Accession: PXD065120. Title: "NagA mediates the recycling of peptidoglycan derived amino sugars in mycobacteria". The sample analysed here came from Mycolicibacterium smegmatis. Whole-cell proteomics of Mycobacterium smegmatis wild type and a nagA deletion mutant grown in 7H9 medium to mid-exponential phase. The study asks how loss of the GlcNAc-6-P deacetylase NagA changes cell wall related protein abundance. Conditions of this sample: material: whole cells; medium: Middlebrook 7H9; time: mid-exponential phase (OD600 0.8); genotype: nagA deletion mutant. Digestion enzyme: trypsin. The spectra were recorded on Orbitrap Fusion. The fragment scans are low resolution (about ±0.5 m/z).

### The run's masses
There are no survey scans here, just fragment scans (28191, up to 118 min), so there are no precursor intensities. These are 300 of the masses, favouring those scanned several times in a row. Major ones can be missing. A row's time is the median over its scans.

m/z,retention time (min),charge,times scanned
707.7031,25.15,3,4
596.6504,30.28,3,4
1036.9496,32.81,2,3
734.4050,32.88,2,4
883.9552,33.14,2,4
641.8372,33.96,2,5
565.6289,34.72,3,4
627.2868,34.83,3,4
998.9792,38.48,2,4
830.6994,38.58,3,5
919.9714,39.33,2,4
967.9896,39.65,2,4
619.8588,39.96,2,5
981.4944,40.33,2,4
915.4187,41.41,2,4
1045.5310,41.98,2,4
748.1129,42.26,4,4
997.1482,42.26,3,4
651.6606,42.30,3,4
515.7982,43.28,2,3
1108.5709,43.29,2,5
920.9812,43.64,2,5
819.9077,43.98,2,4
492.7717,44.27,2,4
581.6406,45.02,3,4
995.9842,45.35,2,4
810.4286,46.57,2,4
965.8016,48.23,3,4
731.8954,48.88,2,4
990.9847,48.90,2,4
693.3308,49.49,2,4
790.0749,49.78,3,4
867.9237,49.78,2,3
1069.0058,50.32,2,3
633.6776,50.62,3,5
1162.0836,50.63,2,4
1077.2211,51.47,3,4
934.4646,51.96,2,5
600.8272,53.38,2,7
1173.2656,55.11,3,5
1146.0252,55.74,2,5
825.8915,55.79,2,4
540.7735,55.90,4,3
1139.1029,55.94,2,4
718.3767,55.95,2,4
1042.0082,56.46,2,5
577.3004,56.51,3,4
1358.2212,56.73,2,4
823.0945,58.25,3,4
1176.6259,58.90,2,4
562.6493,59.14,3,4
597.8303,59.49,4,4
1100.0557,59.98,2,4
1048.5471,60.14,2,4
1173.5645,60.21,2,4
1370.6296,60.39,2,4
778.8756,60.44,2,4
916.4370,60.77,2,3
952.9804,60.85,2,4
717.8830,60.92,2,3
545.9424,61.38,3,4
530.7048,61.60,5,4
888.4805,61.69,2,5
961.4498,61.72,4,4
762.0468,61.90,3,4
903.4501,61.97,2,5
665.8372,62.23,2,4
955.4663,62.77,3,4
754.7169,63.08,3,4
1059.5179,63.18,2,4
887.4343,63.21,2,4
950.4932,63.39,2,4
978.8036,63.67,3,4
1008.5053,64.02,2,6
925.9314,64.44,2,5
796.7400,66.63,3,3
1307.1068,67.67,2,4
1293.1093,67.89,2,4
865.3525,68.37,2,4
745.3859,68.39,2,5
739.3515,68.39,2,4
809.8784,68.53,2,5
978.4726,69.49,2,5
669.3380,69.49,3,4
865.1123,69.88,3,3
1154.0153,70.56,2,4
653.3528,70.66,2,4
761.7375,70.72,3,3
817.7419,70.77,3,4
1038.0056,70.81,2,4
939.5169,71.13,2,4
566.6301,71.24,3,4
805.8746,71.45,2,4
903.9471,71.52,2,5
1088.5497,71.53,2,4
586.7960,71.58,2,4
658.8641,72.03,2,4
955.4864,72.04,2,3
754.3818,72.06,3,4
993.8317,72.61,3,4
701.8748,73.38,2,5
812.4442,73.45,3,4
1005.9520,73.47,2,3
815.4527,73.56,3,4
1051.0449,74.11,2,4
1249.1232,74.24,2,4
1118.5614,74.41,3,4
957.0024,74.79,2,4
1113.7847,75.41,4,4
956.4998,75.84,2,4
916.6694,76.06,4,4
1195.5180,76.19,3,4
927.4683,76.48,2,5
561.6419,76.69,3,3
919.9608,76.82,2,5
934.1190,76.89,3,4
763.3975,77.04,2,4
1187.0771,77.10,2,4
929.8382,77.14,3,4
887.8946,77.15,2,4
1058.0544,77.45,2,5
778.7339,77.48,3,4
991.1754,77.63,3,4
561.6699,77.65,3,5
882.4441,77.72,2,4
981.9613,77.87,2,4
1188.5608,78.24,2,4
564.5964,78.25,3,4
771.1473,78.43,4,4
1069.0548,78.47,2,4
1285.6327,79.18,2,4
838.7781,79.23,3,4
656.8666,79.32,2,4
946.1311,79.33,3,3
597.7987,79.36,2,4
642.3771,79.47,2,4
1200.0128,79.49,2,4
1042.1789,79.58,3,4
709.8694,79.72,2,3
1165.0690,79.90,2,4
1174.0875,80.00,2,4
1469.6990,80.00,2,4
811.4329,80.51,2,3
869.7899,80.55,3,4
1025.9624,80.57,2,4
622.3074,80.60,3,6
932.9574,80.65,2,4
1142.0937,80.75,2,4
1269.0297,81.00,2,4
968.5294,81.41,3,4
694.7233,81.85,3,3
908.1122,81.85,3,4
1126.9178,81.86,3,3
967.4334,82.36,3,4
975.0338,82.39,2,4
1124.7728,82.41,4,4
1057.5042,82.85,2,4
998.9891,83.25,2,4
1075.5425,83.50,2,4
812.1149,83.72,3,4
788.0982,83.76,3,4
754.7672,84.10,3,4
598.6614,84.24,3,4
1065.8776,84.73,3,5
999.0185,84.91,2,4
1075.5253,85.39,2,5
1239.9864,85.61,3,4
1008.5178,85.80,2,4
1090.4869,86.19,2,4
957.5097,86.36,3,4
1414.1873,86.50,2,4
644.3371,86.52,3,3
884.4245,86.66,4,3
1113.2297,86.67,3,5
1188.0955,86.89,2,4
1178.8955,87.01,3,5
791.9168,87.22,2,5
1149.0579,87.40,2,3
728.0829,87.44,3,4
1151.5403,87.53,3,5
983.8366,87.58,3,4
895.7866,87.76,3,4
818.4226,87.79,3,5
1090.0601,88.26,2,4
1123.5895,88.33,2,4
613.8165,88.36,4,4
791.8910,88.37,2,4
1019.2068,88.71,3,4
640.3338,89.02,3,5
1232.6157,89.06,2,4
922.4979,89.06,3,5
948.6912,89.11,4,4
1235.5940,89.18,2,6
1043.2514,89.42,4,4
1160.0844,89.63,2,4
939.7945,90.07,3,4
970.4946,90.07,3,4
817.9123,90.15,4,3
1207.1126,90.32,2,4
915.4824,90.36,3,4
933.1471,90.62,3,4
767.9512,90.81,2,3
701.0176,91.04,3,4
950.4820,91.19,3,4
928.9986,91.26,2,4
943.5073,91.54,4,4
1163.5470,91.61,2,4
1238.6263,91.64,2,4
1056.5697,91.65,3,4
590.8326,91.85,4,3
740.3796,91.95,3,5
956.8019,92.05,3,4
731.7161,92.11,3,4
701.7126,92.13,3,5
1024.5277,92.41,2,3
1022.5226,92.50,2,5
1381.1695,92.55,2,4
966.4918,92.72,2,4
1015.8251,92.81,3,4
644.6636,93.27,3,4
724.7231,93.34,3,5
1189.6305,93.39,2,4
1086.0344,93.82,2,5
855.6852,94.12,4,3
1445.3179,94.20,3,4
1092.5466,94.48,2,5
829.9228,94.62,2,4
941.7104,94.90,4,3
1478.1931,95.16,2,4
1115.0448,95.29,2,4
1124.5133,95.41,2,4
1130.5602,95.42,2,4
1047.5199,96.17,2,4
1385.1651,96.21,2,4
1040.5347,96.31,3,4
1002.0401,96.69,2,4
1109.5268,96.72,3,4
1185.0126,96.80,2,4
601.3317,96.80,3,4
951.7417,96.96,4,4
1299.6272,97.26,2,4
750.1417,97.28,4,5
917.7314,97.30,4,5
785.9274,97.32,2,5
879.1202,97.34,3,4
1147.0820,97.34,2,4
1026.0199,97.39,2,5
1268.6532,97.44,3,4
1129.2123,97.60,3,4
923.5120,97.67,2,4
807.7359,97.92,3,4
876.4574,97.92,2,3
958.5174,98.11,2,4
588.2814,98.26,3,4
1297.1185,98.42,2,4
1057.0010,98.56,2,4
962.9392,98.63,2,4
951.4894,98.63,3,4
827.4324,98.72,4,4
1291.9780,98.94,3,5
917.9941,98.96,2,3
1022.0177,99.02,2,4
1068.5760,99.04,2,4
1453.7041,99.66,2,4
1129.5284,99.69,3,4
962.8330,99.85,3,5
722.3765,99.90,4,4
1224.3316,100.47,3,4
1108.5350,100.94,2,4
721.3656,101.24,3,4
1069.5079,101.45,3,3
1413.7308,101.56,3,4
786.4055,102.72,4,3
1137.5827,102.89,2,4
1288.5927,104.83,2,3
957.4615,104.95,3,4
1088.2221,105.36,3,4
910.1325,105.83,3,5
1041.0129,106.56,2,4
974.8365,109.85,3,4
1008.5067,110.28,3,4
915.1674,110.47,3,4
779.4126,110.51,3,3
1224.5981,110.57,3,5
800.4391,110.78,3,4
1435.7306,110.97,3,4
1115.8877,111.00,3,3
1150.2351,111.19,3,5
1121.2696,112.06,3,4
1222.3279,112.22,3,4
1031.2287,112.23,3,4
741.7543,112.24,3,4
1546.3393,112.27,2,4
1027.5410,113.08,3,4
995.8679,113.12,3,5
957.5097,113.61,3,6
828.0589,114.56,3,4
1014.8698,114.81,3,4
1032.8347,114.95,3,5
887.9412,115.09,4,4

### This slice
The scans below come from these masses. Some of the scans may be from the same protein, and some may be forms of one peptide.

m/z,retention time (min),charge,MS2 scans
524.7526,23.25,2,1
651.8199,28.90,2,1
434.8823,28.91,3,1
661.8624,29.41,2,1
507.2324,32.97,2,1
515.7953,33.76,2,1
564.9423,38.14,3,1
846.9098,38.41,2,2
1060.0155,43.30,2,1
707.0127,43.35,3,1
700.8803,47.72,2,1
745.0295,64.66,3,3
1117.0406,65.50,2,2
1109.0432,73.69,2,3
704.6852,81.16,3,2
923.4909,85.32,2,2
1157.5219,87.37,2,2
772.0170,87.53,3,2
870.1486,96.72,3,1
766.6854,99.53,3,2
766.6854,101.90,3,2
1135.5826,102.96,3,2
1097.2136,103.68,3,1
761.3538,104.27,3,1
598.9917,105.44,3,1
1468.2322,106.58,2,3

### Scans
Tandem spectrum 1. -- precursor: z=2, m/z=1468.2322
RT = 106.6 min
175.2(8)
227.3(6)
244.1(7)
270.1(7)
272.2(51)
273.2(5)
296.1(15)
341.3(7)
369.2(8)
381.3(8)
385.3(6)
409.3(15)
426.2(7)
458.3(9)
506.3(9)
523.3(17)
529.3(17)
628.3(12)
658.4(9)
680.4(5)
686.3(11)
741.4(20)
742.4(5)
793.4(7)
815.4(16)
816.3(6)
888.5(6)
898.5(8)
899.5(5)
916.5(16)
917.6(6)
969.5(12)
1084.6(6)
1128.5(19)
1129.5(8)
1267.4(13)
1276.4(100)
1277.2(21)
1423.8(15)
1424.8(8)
Fragment assignments: 175.2: y1 +R; 458.3: y4 +GEP; 529.3: y5 +A; 628.3: y6 +V; 741.4: y7 +I; 969.5: y9 +LD; 1084.6: y10 +D; 1423.8: y13 +PEI; 1128.5: y20 2+; 1276.4: y23 2+ +PPT; 385.3: b4; 680.4: b7 +PPT; 793.4: b8 +L; 1267.4: y23-H2O 2+; 244.1: a3; 272.2: y2 or b3; 742.4: y7 13C; 1424.8: y13 13C
Proposed sequence: DGVIPPTLNYETPDPEIDLDIVAGEPR (fairly high)
Protein: 3-oxoacyl-(Acyl-carrier-protein) synthase 1 KasA (kasA, I7FPP0)

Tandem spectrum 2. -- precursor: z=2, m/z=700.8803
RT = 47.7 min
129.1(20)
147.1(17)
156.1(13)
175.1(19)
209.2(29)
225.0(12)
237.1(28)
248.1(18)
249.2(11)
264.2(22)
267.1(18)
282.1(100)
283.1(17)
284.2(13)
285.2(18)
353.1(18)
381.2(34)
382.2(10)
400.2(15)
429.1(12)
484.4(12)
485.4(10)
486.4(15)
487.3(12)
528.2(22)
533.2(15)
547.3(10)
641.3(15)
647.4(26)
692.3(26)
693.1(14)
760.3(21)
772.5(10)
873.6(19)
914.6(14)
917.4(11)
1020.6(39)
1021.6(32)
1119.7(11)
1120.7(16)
Fragment assignments: 147.1: y1 +K; 248.1: y2 +T; 533.2: y5 +GDL; 647.4: y6 +N; 760.3: y7 +I; 873.6: y8 +I; 1020.6: y9 +F; 1119.7: y10 +V; 282.1: b3 +SGH; 381.2: b4 +V; 528.2: b5 +F; 641.3: b6 +I; 129.1: y1-H2O; 264.2: b3-H2O; 353.1: a4; 382.2: b4 13C; 1021.6: y9 13C
Proposed sequence: SGHVFIINGDLTK (high)
Protein: Uncharacterized protein (MSMEI_1229, I7F7Z3)

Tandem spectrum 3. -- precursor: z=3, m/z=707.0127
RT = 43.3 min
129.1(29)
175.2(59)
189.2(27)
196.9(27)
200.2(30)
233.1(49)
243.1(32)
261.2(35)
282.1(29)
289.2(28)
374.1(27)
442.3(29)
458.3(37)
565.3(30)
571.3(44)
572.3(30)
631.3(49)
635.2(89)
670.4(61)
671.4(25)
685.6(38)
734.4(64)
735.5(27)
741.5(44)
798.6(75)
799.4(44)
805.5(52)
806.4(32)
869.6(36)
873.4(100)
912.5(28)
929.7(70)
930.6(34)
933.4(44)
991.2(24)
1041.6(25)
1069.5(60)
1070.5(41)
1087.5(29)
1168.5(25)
Fragment assignments: 175.2: y1 +R; 635.2: y5; 734.4: y6 +V; 805.5: y7 +A; 933.4: y8 +Q; 189.2: b2 +TS; 631.3: b6; 1087.5: b12; 1168.5: b13-H2O; 798.6: b17-H2O 2+; 735.5: y6 13C; 806.4: y7 13C
Proposed sequence: TSTGFHPSGGASVQAVEIM[+15.9949]AR (high)
Protein: Deoxyribose-phosphate aldolase (deoC, I7F743)

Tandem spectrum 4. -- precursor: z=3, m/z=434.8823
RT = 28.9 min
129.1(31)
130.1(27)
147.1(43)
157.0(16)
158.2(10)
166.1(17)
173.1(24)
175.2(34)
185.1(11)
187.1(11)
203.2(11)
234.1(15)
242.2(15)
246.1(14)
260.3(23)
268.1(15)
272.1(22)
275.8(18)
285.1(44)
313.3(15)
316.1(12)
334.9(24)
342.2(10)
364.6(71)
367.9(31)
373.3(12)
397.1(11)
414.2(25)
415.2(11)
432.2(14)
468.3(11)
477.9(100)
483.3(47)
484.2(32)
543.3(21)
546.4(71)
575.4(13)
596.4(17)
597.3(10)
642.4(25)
Fragment assignments: 147.1: y1 +K; 260.3: y2 +I; 373.3: y3 +L; 187.1: y3 2+; 575.4: y5 +SD; 285.1: b2 +FH; 414.2: b3 +E; 543.3: b4 +E; 272.1: b4 2+; 364.6: b6 2+ +AN; 129.1: y1-H2O; 242.2: y2-H2O
Proposed sequence: FHEEANSDLIK (high)
Protein: Uncharacterized protein (MSMEI_1229, I7F7Z3)

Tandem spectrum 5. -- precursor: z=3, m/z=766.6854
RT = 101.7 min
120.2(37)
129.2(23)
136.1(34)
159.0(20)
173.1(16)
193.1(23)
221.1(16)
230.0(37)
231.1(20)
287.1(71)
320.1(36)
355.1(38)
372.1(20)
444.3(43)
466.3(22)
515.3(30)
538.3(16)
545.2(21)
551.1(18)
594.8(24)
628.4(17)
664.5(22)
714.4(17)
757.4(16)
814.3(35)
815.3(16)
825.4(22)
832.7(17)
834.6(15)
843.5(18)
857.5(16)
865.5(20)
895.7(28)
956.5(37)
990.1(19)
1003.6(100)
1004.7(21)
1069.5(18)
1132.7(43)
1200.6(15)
Fragment assignments: 355.1: y3 +HAK; 714.4: y6 +TEE; 956.5: y8 +IE; 1069.5: y9 +I; 1200.6: y10 +M; 990.1: y18 2+; 173.1: b2 +DG; 320.1: b3 +F; 129.2: y1-H2O; 466.3: y4-H2O; 825.4: y7-H2O; 834.6: b16-H2O 2+; 538.3: a5; 843.5: y7 or b16 2+; 120.2: immonium F
Proposed sequence: DGFVFGEAGAM[+15.9949]MIIETEEHAK (medium); or DGFVFGEAGAMM[+15.9949]IIETEEHAK (very low)
The site of the modification is ambiguous.
Protein: 3-oxoacyl-(Acyl-carrier-protein) synthase 1 KasA (kasA, I7FPP0)

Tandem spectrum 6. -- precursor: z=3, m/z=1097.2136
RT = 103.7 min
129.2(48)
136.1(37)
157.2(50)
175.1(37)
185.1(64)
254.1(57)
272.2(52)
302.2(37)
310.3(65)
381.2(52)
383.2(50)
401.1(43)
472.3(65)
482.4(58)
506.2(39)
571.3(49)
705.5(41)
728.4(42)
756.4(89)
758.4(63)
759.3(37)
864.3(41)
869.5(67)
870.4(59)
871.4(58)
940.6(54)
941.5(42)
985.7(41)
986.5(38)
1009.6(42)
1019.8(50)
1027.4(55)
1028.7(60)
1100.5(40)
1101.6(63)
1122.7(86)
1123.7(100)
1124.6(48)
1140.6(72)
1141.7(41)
Fragment assignments: 310.3: y2 +YK; 381.2: y3 +A; 482.4: y4 +T; 758.4: y6 +FE; 871.4: y7 +L; 985.7: y8 +N; 1100.5: y9 +D; 756.4: b7; 869.5: b8 +L; 940.6: b9 +A; 1140.6: b11 +SL; 129.2: y1-H2O; 1009.6: b10-H2O; 1122.7: b11-H2O; 136.1: immonium Y; 759.3: y6 13C; 1141.7: b11 13C
Proposed sequence: FSLTHGLLASLPSSEAVTTNYDNLFETAYK (fairly high)
Protein: Uncharacterized protein (MSMEI_1229, I7F7Z3)

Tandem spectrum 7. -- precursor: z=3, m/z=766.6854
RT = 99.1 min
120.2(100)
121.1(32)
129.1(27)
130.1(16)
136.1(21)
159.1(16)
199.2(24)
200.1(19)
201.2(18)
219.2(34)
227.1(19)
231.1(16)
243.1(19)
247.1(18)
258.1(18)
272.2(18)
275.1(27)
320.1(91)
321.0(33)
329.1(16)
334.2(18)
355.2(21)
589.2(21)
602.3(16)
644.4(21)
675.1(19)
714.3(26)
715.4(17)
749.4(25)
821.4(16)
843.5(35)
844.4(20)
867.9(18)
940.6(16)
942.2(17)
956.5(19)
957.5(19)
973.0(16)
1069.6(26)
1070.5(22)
Fragment assignments: 355.2: y3 +HAK; 714.3: y6 +TEE; 956.5: y8 +IE; 1069.6: y9 +I; 940.6: y17 2+; 320.1: b3 +DGF; 129.1: y1-H2O; 843.5: y7 or b16 2+; 120.2: immonium F; 1070.5: y9 13C
Proposed sequence: DGFVFGEAGAM[+15.9949]MIIETEEHAK (low); or DGFVFGEAGAMM[+15.9949]IIETEEHAK (low)
The site of the modification is ambiguous.
Protein: 3-oxoacyl-(Acyl-carrier-protein) synthase 1 KasA (kasA, I7FPP0)

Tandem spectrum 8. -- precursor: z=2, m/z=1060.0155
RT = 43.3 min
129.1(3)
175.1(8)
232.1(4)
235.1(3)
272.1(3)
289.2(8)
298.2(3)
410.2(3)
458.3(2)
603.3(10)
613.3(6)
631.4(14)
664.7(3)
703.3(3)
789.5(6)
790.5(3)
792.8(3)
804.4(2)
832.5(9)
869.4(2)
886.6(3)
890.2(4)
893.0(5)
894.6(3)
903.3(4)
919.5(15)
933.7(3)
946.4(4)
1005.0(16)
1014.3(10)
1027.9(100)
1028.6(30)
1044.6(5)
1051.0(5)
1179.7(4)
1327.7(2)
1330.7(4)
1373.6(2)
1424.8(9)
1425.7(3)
Same neutral mass as scan 3, at another charge and at about the same time. The peaks in common include scan 3's b6, y1 and y8.
Fragment assignments: 175.1: y1 +R; 933.7: y8; 631.4: b6; 1373.6: y14-H2O; 272.1: b3-H2O; 613.3: b6-H2O; 603.3: a6; 1051.0: precursor-H2O 2+
Proposed sequence: TSTGFHPSGGASVQAVEIM[+15.9949]AR (low); or PAPRTDM[+15.9949]TVNEMREWLR via the M+1 peak (very low)
More than one peptide fits the precursor and some of the fragments.
Protein: Deoxyribose-phosphate aldolase (deoC, I7F743), if the peptide is right

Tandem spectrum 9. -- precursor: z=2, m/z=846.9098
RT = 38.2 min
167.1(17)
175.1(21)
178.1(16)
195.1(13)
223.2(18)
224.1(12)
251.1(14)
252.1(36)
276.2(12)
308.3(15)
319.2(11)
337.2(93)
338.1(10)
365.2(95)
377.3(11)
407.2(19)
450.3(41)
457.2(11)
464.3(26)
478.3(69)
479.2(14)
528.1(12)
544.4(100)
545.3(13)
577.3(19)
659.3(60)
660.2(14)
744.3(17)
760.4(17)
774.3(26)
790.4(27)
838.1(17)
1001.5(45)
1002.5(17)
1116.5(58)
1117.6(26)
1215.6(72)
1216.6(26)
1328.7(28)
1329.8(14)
Fragment assignments: 175.1: y1 +R; 276.2: y2 +T; 407.2: y3 +M; 544.4: y4 +H; 659.3: y5 +D; 774.3: y6 +D; 1001.5: y8 +NI; 1116.5: y9 +D; 1215.6: y10 +V; 1328.7: y11 +L; 790.4: y14 2+ +GGH; 365.2: b4; 478.3: b5 +L; 577.3: b6 +V; 337.2: a4; 450.3: a5; 838.1: precursor-H2O 2+; 479.2: b5 13C; 545.3: y4 13C; 660.2: y5 13C; 1002.5: y8 13C; 1117.6: y9 13C; 1216.6: y10 13C; 1329.8: y11 13C
Proposed sequence: IGGHLVDNIDDHMTR (high)
Protein: 3-oxoacyl-(Acyl-carrier-protein) synthase 1 KasA (kasA, I7FPP0)

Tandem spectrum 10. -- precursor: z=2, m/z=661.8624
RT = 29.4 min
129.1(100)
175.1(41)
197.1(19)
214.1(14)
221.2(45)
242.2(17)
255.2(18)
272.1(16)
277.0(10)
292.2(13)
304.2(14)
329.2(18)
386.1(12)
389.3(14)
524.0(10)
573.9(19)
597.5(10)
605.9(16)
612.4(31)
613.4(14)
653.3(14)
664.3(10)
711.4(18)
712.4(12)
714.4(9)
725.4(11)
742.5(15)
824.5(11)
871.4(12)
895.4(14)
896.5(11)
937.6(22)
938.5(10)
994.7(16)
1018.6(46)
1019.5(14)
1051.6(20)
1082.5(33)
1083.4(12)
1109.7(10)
Fragment assignments: 175.1: y1 +R; 272.1: y2 +P; 386.1: y3 +N; 612.4: y5 +PE; 725.4: y6 +L; 824.5: y7 +V; 895.4: y8 +A; 994.7: y9 +V; 1109.7: y10 +D; 214.1: b2 +GR; 329.2: b3 +D; 711.4: b7; 937.6: b9 +PE; 1051.6: b10 +N; 255.2: y2-NH3; 197.1: b2-NH3; 613.4: y5 13C; 938.5: b9 13C
Proposed sequence: GRDVAVLPENPR (high)
Protein: Uncharacterized protein (MSMEI_1229, I7F7Z3)

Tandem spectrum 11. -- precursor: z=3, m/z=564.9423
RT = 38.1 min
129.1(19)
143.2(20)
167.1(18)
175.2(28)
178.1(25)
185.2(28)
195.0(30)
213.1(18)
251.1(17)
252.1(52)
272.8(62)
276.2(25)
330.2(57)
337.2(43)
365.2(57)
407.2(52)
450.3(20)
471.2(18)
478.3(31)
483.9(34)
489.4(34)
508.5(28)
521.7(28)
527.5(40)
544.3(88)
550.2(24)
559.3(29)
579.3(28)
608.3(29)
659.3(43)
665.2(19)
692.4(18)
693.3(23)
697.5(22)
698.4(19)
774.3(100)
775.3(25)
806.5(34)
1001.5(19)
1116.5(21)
The same neutral mass as scan 9, in a different charge state and at about the same time. Shared peaks include that scan's y1, y2, y3, y4, y5, y6, y8 and y9.
Fragment assignments: 175.2: y1 +R; 276.2: y2 +T; 407.2: y3 +M; 544.3: y4 +H; 272.8: y4 2+; 659.3: y5 +D; 330.2: y5 2+; 774.3: y6 +D; 1001.5: y8 +NI; 1116.5: y9 +D; 608.3: y10 2+ +V; 665.2: y11 2+ +L; 489.4: y12 3+ +H; 527.5: y14 3+ +GG; 365.2: b4; 478.3: b5 +L; 692.4: b7 +VD; 806.5: b8 +N; 143.2: a2; 337.2: a4; 450.3: a5; 550.2: y9-NH3 2+ or y9-H2O 2+; 775.3: y6 13C
Proposed sequence: IGGHLVDNIDDHMTR (high)
Protein: 3-oxoacyl-(Acyl-carrier-protein) synthase 1 KasA (kasA, I7FPP0)

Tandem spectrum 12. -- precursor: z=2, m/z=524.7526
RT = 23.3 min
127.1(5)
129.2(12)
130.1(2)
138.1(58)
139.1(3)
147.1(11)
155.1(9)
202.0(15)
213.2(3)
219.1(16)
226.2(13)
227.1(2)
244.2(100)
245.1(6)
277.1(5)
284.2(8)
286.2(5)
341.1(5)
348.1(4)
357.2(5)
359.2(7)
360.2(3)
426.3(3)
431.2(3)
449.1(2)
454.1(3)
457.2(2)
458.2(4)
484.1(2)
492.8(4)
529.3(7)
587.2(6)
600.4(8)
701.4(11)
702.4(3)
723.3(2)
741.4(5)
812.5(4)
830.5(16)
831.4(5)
Fragment assignments: 147.1: y1 +K; 244.2: y2 +P; 359.2: y3 +D; 529.3: y5 +GL; 600.4: y6 +A; 701.4: y7 +T; 830.5: y8 +E; 219.1: b2 +AM[+15.9949]; 348.1: b3 +E; 449.1: b4 +T; 129.2: y1-H2O; 226.2: y2-H2O; 341.1: y3-H2O; 812.5: y8-H2O; 202.0: b2-NH3; 431.2: b4-H2O; 702.4: y7 13C; 831.4: y8 13C
Proposed sequence: AM[+15.9949]ETAGLDPK (high)
Protein: 3-oxoacyl-(Acyl-carrier-protein) synthase 1 KasA (kasA, I7FPP0)

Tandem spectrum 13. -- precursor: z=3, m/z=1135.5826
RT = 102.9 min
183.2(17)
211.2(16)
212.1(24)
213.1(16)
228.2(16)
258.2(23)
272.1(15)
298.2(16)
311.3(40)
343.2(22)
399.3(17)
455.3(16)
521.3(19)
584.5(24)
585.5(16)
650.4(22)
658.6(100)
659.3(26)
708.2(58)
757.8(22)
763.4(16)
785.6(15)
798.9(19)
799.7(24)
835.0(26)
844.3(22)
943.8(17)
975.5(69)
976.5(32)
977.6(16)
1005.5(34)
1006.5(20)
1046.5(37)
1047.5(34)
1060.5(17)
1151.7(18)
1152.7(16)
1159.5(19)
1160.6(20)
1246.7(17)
Fragment assignments: 521.3: y4; 650.4: y5 +E; 763.4: y6 +I; 975.5: y8 +PD; 1046.5: y9 +A; 1159.5: y10 +I; 1246.7: y11 +S; 258.2: b2 +TR; 272.1: b5 2+ +PST; 1005.5: b10; 658.6: b13 2+ +PNV; 708.2: b14 2+ +V; 943.8: b19 2+; 798.9: b16-H2O 2+; 976.5: y8 13C; 1006.5: b10 13C
Proposed sequence: TRPSTANGGYPNVVVTAVTATTSIAPDIESTWK (high)
Protein: 3-oxoacyl-(Acyl-carrier-protein) synthase 1 KasA (kasA, I7FPP0)

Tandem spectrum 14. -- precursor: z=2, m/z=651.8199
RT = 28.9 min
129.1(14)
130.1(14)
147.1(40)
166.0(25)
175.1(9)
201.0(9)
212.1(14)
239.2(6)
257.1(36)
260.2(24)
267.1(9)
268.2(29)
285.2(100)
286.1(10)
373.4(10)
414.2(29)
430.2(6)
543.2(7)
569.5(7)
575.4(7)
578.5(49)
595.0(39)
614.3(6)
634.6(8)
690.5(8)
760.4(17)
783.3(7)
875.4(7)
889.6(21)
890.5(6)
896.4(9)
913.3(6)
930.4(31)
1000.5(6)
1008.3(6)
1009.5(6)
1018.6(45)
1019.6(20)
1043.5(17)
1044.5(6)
Same neutral mass as scan 4, at another charge and at about the same time. Recurring here: scan 4's b2, b3, b4, y1, y2, y3 and y5.
Fragment assignments: 147.1: y1 +K; 260.2: y2 +I; 373.4: y3 +L; 575.4: y5 +SD; 760.4: y7 +AN; 889.6: y8 +E; 1018.6: y9 +E; 578.5: y10 2+ +H; 285.2: b2 +FH; 414.2: b3 +E; 543.2: b4 +E; 614.3: b5 +A; 930.4: b8 +NSD; 1043.5: b9 +L; 129.1: y1-H2O; 1000.5: y9-H2O; 569.5: y10-H2O 2+; 267.1: b2-H2O; 268.2: b2-NH3; 913.3: b8-NH3; 257.1: a2; 890.5: y8 13C; 1019.6: y9 13C; 1044.5: b9 13C
Proposed sequence: FHEEANSDLIK (high)
Protein: Uncharacterized protein (MSMEI_1229, I7F7Z3)

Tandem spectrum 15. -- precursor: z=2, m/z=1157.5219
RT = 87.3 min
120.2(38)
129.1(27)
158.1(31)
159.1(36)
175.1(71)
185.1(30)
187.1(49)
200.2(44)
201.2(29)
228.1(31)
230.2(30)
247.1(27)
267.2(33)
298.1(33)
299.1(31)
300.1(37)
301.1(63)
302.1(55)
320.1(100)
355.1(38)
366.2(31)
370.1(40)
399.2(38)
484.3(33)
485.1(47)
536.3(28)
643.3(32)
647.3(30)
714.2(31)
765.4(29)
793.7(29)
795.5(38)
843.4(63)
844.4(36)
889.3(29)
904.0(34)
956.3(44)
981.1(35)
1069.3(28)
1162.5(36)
Fragment assignments: 355.1: y3 +HAK; 484.3: y4 +E; 714.2: y6 +TE; 843.4: y7 +E; 956.3: y8 +I; 1069.3: y9 +I; 320.1: b3 +DGF; 129.1: y1-H2O; 120.2: immonium F; 844.4: y7 13C
Proposed sequence: DGFVFGEAGAM[+15.9949]M[+15.9949]IIETEEHAK (fairly high)
Protein: 3-oxoacyl-(Acyl-carrier-protein) synthase 1 KasA (kasA, I7FPP0)

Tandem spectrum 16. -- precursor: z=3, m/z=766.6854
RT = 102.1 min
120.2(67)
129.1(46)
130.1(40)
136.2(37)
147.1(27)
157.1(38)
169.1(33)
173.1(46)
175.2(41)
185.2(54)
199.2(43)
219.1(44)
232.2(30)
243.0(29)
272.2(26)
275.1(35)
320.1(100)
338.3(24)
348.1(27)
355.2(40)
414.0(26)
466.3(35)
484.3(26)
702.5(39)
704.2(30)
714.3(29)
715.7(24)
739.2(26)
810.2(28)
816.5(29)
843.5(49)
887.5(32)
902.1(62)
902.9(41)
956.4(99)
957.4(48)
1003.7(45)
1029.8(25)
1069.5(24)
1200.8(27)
Against scan 15, this peptide measures about 15.99 Da lighter. Shared peaks include scan 15's b3, y3, y4, y6, y8 and y9.
Fragment assignments: 147.1: y1 +K; 355.2: y3 +HA; 484.3: y4 +E; 243.0: y4 2+; 714.3: y6 +TE; 956.4: y8 +IE; 1069.5: y9 +I; 1200.8: y10 +M; 173.1: b2 +DG; 320.1: b3 +F; 129.1: y1-H2O; 843.5: y7 or b16 2+; 120.2: immonium F; 957.4: y8 13C
Proposed sequence: DGFVFGEAGAM[+15.9949]MIIETEEHAK (medium); or DGFVFGEAGAMM[+15.9949]IIETEEHAK (very low)
The site of the modification is ambiguous.
Protein: 3-oxoacyl-(Acyl-carrier-protein) synthase 1 KasA (kasA, I7FPP0)

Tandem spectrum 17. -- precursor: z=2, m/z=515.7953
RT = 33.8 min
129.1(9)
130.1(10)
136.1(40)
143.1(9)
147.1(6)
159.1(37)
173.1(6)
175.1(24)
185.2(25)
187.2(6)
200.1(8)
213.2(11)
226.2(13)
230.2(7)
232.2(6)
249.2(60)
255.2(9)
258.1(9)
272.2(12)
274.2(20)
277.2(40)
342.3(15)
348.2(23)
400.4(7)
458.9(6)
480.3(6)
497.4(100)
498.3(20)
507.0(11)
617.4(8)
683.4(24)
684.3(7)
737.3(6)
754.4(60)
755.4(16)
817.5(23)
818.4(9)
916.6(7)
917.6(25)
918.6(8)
Fragment assignments: 175.1: y1 +R; 272.2: y2 +P; 400.4: y3 +K; 497.4: y4 +P; 683.4: y5 +W; 342.3: y5 2+; 754.4: y6 +A; 917.6: y7 +Y; 277.2: b2 +IY; 348.2: b3 +A; 255.2: y2-NH3; 480.3: y4-NH3; 737.3: y6-NH3; 249.2: a2; 507.0: precursor-H2O 2+; 136.1: immonium Y; 159.1: immonium W; 498.3: y4 13C; 684.3: y5 13C; 755.4: y6 13C; 918.6: y7 13C
Proposed sequence: IYAWPKPR (high)
Protein: Uncharacterized protein (MSMEI_1229, I7F7Z3)

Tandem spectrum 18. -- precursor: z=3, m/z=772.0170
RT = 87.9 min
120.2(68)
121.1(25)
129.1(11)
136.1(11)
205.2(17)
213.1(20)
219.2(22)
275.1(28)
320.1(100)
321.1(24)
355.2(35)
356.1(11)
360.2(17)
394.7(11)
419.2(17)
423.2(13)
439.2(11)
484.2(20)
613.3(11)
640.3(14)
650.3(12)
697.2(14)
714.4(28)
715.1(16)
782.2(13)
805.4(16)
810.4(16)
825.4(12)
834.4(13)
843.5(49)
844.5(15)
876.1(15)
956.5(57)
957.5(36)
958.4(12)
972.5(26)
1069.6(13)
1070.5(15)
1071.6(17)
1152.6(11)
The same neutral mass as scan 15, at another charge. Recurring here: that scan's b3, y3, y4, y6, y7, y8 and y9.
Fragment assignments: 355.2: y3 +HAK; 484.2: y4 +E; 613.3: y5 +E; 714.4: y6 +T; 843.5: y7 +E; 956.5: y8 +I; 1069.6: y9 +I; 782.2: y14 2+; 1071.6: y19 2+; 320.1: b3 +DGF; 419.2: b4 +V; 129.1: y1-H2O; 825.4: y7-H2O; 805.4: b8-H2O; 120.2: immonium F; 356.1: y3 13C; 844.5: y7 13C; 957.5: y8 13C
Proposed sequence: DGFVFGEAGAM[+15.9949]M[+15.9949]IIETEEHAK (high)
Protein: 3-oxoacyl-(Acyl-carrier-protein) synthase 1 KasA (kasA, I7FPP0)

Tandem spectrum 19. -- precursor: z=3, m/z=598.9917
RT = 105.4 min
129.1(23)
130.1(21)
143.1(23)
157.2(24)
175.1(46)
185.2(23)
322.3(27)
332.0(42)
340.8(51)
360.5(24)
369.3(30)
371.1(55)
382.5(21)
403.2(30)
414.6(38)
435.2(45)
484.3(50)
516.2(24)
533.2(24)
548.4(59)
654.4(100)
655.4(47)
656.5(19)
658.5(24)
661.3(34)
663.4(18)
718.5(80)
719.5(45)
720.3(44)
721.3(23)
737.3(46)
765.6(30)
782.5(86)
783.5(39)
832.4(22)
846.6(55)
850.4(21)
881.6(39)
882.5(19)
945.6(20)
Fragment assignments: 175.1: y1 +R; 322.3: y2 +M[+15.9949]; 435.2: y3 +L; 548.4: y4 +L; 661.3: y5 +L; 718.5: y6 +G; 846.6: y7 +Q; 945.6: y8 +V; 533.2: b5; 737.3: b7 +M[+15.9949]G; 369.3: b7 2+; 850.4: b8 +L; 157.2: y1-H2O; 516.2: b5-NH3; 832.4: b8-H2O; 719.5: y6 13C
Proposed sequence: QYGALM[+15.9949]GLVQGLLLM[+15.9949]R (high)
Protein: Uncharacterized protein (MSMEI_1229, I7F7Z3)

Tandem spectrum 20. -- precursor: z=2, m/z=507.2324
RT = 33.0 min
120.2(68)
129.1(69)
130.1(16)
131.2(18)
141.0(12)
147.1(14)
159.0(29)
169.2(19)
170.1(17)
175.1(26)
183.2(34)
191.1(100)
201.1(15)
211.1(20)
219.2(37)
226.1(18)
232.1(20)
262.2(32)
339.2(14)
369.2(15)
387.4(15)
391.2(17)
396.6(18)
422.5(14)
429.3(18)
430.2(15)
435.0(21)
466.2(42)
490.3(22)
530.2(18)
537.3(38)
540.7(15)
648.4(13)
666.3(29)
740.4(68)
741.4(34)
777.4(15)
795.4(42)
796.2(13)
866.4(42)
Fragment assignments: 147.1: y1 +K; 262.2: y2 +D; 466.2: y4 +GF; 537.3: y5 +A; 666.3: y6 +E; 795.4: y7 +E; 866.4: y8 +A; 219.2: b2 +FA; 129.1: y1-H2O; 391.2: y3-H2O; 777.4: y7-H2O; 201.1: b2-H2O; 530.2: b5-H2O; 191.1: a2; 796.2: y7 13C
Proposed sequence: FAEEAGFDK (high)
Protein: Uncharacterized protein (MSMEI_1229, I7F7Z3)

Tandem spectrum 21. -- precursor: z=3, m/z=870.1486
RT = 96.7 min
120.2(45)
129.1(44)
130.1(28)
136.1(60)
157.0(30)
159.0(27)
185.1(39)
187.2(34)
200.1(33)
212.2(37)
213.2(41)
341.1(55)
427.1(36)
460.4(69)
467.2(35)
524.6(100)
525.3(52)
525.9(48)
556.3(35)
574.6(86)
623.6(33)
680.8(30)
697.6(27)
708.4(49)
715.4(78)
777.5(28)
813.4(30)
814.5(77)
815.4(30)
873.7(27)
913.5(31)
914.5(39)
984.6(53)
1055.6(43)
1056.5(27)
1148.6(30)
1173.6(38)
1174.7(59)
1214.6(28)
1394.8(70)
Fragment assignments: 715.4: y7; 814.5: y8 +V; 913.5: y9 +V; 984.6: y10 +A; 1055.6: y11 +A; 1394.8: y15; 697.6: y15 2+; 525.3: b5; 1214.6: b11; 777.5: b15 2+; 813.4: b16 2+ +A; 157.0: y1-H2O; 200.1: a2; 815.4: y8 13C; 1056.5: y11 13C
Proposed sequence: KVSPLAVQM[+15.9949]IMPNGAAAVVGLELGAR (medium); or KVSPLAVQMIM[+15.9949]PNGAAAVVGLELGAR (very low)
The site of the modification is ambiguous.
Protein: 3-oxoacyl-(Acyl-carrier-protein) synthase 1 KasA (kasA, I7FPP0)

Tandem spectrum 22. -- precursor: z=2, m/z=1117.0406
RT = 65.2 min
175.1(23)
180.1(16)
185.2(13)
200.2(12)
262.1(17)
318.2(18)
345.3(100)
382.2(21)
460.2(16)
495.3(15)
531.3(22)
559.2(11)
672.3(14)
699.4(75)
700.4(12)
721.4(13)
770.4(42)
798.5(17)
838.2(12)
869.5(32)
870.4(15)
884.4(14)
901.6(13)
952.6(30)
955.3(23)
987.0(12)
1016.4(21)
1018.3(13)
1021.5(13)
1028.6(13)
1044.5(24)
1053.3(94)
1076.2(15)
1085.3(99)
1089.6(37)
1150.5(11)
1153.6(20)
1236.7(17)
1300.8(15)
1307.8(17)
Fragment assignments: 175.1: y1 +R; 345.3: y3 +GL; 460.2: y4 +D; 531.3: y5 +A; 699.4: y7 +PA; 770.4: y8 +A; 869.5: y9 +V; 1016.4: y10 +M[+15.9949]; 1153.6: y11 +H; 1300.8: y12 +F; 838.2: y16 2+; 987.0: y20 2+; 318.2: b3 +LM[+15.9949]G; 559.2: b6 +AGI; 700.4: y7 13C; 870.4: y9 13C
Proposed sequence: LM[+15.9949]GAGITSDAFHM[+15.9949]VAPAADGLR (high)
Protein: 3-oxoacyl-(Acyl-carrier-protein) synthase 1 KasA (kasA, I7FPP0)

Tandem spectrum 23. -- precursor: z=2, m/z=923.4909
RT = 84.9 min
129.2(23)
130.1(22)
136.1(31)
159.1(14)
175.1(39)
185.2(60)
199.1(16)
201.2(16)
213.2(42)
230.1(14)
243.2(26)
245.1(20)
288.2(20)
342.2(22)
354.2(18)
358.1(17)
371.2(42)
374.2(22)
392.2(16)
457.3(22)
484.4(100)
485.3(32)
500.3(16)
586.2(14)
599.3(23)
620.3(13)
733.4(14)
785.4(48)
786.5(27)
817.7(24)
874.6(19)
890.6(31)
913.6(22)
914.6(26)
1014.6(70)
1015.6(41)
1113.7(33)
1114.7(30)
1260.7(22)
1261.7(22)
Fragment assignments: 175.1: y1 +R; 371.2: y3 +PV; 484.4: y4 +L; 599.3: y5 +D; 785.4: y6 +W; 913.6: y7 +K; 1014.6: y8 +T; 1113.7: y9 +V; 1260.7: y10 +F; 817.7: y13 2+ +EDE; 213.2: b2 +VL; 342.2: b3 +E; 457.3: b4 +D; 586.2: b5 +E; 733.4: b6 +F; 354.2: y3-NH3; 185.2: a2; 914.6: precursor-H2O 2+; 159.1: immonium W; 485.3: y4 13C; 786.5: y6 13C; 1015.6: y8 13C
Proposed sequence: VLEDEFVTKWDLPVR (high)
Protein: 3-oxoacyl-(Acyl-carrier-protein) synthase 1 KasA (kasA, I7FPP0)

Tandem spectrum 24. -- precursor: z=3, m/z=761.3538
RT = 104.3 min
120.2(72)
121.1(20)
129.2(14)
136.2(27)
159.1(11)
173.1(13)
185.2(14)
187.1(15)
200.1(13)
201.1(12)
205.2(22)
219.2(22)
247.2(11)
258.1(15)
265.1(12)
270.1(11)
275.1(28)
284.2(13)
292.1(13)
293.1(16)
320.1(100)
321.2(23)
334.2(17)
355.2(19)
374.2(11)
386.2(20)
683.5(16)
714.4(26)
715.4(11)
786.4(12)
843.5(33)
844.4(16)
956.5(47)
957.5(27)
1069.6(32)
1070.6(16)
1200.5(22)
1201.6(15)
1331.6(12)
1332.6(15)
Compared with scan 18, the neutral mass is about 31.99 Da lighter. The peaks in common include scan 18's b3, y3, y6, y7, y8 and y9.
Fragment assignments: 355.2: y3 +HAK; 714.4: y6 +TEE; 843.5: y7 +E; 956.5: y8 +I; 1069.6: y9 +I; 1200.5: y10 +M; 1331.6: y11 +M; 173.1: b2 +DG; 320.1: b3 +F; 129.2: y1-H2O; 200.1: y2-H2O; 292.1: a3; 120.2: immonium F; 715.4: y6 13C; 844.4: y7 13C; 957.5: y8 13C; 1070.6: y9 13C; 1201.6: y10 13C
Proposed sequence: DGFVFGEAGAMMIIETEEHAK (fairly high)
Protein: 3-oxoacyl-(Acyl-carrier-protein) synthase 1 KasA (kasA, I7FPP0)

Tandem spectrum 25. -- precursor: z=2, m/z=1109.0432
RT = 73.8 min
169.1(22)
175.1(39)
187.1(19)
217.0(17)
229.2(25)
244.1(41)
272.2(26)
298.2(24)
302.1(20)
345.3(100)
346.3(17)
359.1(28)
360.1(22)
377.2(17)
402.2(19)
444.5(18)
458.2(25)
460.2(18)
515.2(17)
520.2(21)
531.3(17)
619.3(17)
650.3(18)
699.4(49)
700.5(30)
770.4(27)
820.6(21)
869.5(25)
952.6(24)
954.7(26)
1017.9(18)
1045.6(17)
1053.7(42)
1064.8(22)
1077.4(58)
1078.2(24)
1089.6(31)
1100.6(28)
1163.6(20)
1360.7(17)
Relative to scan 22, the neutral mass is about 15.99 Da lighter. Shared peaks include scan 22's y1, y3, y4, y5, y7, y8 and y9. Moved by the same mass: scan 22's b3 to 302.1.
Fragment assignments: 175.1: y1 +R; 345.3: y3 +GL; 460.2: y4 +D; 531.3: y5 +A; 699.4: y7 +PA; 770.4: y8 +A; 869.5: y9 +V; 302.1: b3 +LMG; 217.0: a2; 402.2: a5; 515.2: a6
Proposed sequence: LMGAGITSDAFHM[+15.9949]VAPAADGLR (fairly high)
Protein: 3-oxoacyl-(Acyl-carrier-protein) synthase 1 KasA (kasA, I7FPP0)

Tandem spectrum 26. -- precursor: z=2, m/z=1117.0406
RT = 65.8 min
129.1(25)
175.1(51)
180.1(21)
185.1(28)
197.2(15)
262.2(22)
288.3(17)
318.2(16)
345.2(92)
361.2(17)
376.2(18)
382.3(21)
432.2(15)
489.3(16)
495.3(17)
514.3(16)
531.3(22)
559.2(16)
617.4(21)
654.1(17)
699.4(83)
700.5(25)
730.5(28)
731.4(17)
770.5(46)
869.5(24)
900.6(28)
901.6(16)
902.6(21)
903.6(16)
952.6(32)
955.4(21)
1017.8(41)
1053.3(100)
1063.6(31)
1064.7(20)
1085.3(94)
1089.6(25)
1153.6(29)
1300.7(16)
Same precursor as scan 22. Recurring here: that scan's y1, y3, y5, y7, y8, y9, y11 and y12.
Fragment assignments: 175.1: y1 +R; 288.3: y2 +L; 345.2: y3 +G; 531.3: y5 +AD; 699.4: y7 +PA; 770.5: y8 +A; 869.5: y9 +V; 1153.6: y11 +HM[+15.9949]; 1300.7: y12 +F; 318.2: b3 +LM[+15.9949]G; 559.2: b6 +AGI; 514.3: y5-NH3; 361.2: a4; 700.5: y7 13C
Proposed sequence: LM[+15.9949]GAGITSDAFHM[+15.9949]VAPAADGLR (high)
Protein: 3-oxoacyl-(Acyl-carrier-protein) synthase 1 KasA (kasA, I7FPP0)

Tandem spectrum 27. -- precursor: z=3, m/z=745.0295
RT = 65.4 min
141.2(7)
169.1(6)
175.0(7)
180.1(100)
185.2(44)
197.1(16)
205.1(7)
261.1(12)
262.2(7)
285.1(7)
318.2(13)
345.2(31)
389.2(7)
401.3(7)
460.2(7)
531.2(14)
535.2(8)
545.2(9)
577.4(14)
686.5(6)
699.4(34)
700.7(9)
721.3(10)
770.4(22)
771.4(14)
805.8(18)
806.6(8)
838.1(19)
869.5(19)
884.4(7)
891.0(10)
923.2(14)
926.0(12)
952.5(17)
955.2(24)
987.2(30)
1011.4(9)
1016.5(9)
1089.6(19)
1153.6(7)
The same neutral mass as scan 22, at another charge and at about the same time. Shared peaks include scan 22's y5, y7, y8, y9, y10, y11, y16 2+ and y20 2+.
Fragment assignments: 175.0: y1 +R; 345.2: y3 +GL; 460.2: y4 +D; 531.2: y5 +A; 699.4: y7 +PA; 770.4: y8 +A; 869.5: y9 +V; 1016.5: y10 +M[+15.9949]; 1153.6: y11 +H; 577.4: y11 2+; 686.5: y13 2+ +AF; 838.1: y16 2+ +TSD; 923.2: y18 2+ +GI; 987.2: y20 2+ +GA; 261.1: b2 +LM[+15.9949]; 318.2: b3 +G; 389.2: b4 +A; 771.4: y8 13C
Proposed sequence: LM[+15.9949]GAGITSDAFHM[+15.9949]VAPAADGLR (high)
Protein: 3-oxoacyl-(Acyl-carrier-protein) synthase 1 KasA (kasA, I7FPP0)

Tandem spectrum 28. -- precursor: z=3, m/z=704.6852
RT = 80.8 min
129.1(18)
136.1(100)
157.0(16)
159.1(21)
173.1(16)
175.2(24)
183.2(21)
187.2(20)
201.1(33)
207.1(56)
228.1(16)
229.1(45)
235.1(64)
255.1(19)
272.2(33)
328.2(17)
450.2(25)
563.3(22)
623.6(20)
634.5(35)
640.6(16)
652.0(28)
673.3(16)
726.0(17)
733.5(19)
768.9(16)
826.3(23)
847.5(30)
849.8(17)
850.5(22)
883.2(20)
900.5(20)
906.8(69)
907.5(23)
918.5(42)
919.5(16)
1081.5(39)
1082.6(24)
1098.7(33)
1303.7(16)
Fragment assignments: 175.2: y1 +R; 450.2: y4 +AFG; 563.3: y5 +L; 634.5: y6 +A; 733.5: y7 +V; 847.5: y8 +N; 1098.7: y11 +GGH; 623.6: y12 2+ +F; 652.0: y13 2+ +G; 768.9: y15 2+ +SF; 826.3: y16 2+ +N; 883.2: y17 2+ +N; 235.1: b2 +YA; 157.0: y1-H2O; 1081.5: y11-NH3; 850.5: b8-NH3; 207.1: a2; 136.1: immonium Y; 1082.6: y11-NH3 13C
Proposed sequence: YAINNSFGFGGHNVALAFGR (high)
Protein: 3-oxoacyl-(Acyl-carrier-protein) synthase 1 KasA (kasA, I7FPP0)

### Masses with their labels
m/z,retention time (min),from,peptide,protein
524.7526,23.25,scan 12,AM[+15.9949]ETAGLDPK,kasA
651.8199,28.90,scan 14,FHEEANSDLIK,Uncharacterized protein (I7F7Z3)
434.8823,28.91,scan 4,FHEEANSDLIK,Uncharacterized protein (I7F7Z3)
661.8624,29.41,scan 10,GRDVAVLPENPR,Uncharacterized protein (I7F7Z3)
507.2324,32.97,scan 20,FAEEAGFDK,Uncharacterized protein (I7F7Z3)
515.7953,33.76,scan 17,IYAWPKPR,Uncharacterized protein (I7F7Z3)
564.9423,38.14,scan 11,IGGHLVDNIDDHMTR,kasA
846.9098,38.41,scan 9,IGGHLVDNIDDHMTR,kasA
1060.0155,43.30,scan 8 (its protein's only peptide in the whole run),TSTGFHPSGGASVQAVEIM[+15.9949]AR (uncertain),"deoC, if the peptide is right (rests on one peptide)"
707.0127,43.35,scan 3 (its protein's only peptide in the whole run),TSTGFHPSGGASVQAVEIM[+15.9949]AR,deoC (rests on one peptide)
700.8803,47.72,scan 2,SGHVFIINGDLTK,Uncharacterized protein (I7F7Z3)
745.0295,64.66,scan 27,LM[+15.9949]GAGITSDAFHM[+15.9949]VAPAADGLR,kasA
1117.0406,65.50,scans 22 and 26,LM[+15.9949]GAGITSDAFHM[+15.9949]VAPAADGLR,kasA
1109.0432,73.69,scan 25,LMGAGITSDAFHM[+15.9949]VAPAADGLR,kasA
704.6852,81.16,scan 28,YAINNSFGFGGHNVALAFGR,kasA
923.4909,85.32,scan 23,VLEDEFVTKWDLPVR,kasA
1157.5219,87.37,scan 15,DGFVFGEAGAM[+15.9949]M[+15.9949]IIETEEHAK,kasA
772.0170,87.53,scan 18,DGFVFGEAGAM[+15.9949]M[+15.9949]IIETEEHAK,kasA
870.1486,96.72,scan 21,KVSPLAVQM[+15.9949]IMPNGAAAVVGLELGAR (site uncertain),kasA
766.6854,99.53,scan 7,DGFVFGEAGAM[+15.9949]MIIETEEHAK (site uncertain),kasA
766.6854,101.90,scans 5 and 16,DGFVFGEAGAM[+15.9949]MIIETEEHAK (site uncertain),kasA
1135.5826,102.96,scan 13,TRPSTANGGYPNVVVTAVTATTSIAPDIESTWK,kasA
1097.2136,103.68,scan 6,FSLTHGLLASLPSSEAVTTNYDNLFETAYK,Uncharacterized protein (I7F7Z3)
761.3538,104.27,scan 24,DGFVFGEAGAMMIIETEEHAK,kasA
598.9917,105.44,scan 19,QYGALM[+15.9949]GLVQGLLLM[+15.9949]R,Uncharacterized protein (I7F7Z3)
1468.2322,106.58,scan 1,DGVIPPTLNYETPDPEIDLDIVAGEPR,kasA

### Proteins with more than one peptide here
- Scans 1, 5, 7, 9, 11, 12, 13, 15, 16, 18, 21, 22, 23, 24, 25, 26, 27 and 28: 9 peptides of 3-oxoacyl-(Acyl-carrier-protein) synthase 1 KasA (kasA, I7FPP0). These scans cover residues 2-34, 45-74, 136-161, 235-255, 265-286, 294-303, 364-390 and 396-415 of its 416 residues.
- Scans 2, 4, 6, 10, 14, 17, 19 and 20: 7 peptides of Uncharacterized protein (MSMEI_1229, I7F7Z3). These scans cover residues 2-14, 107-114, 183-193, 231-239, 282-311, 314-325 and 358-373 of its 512 residues.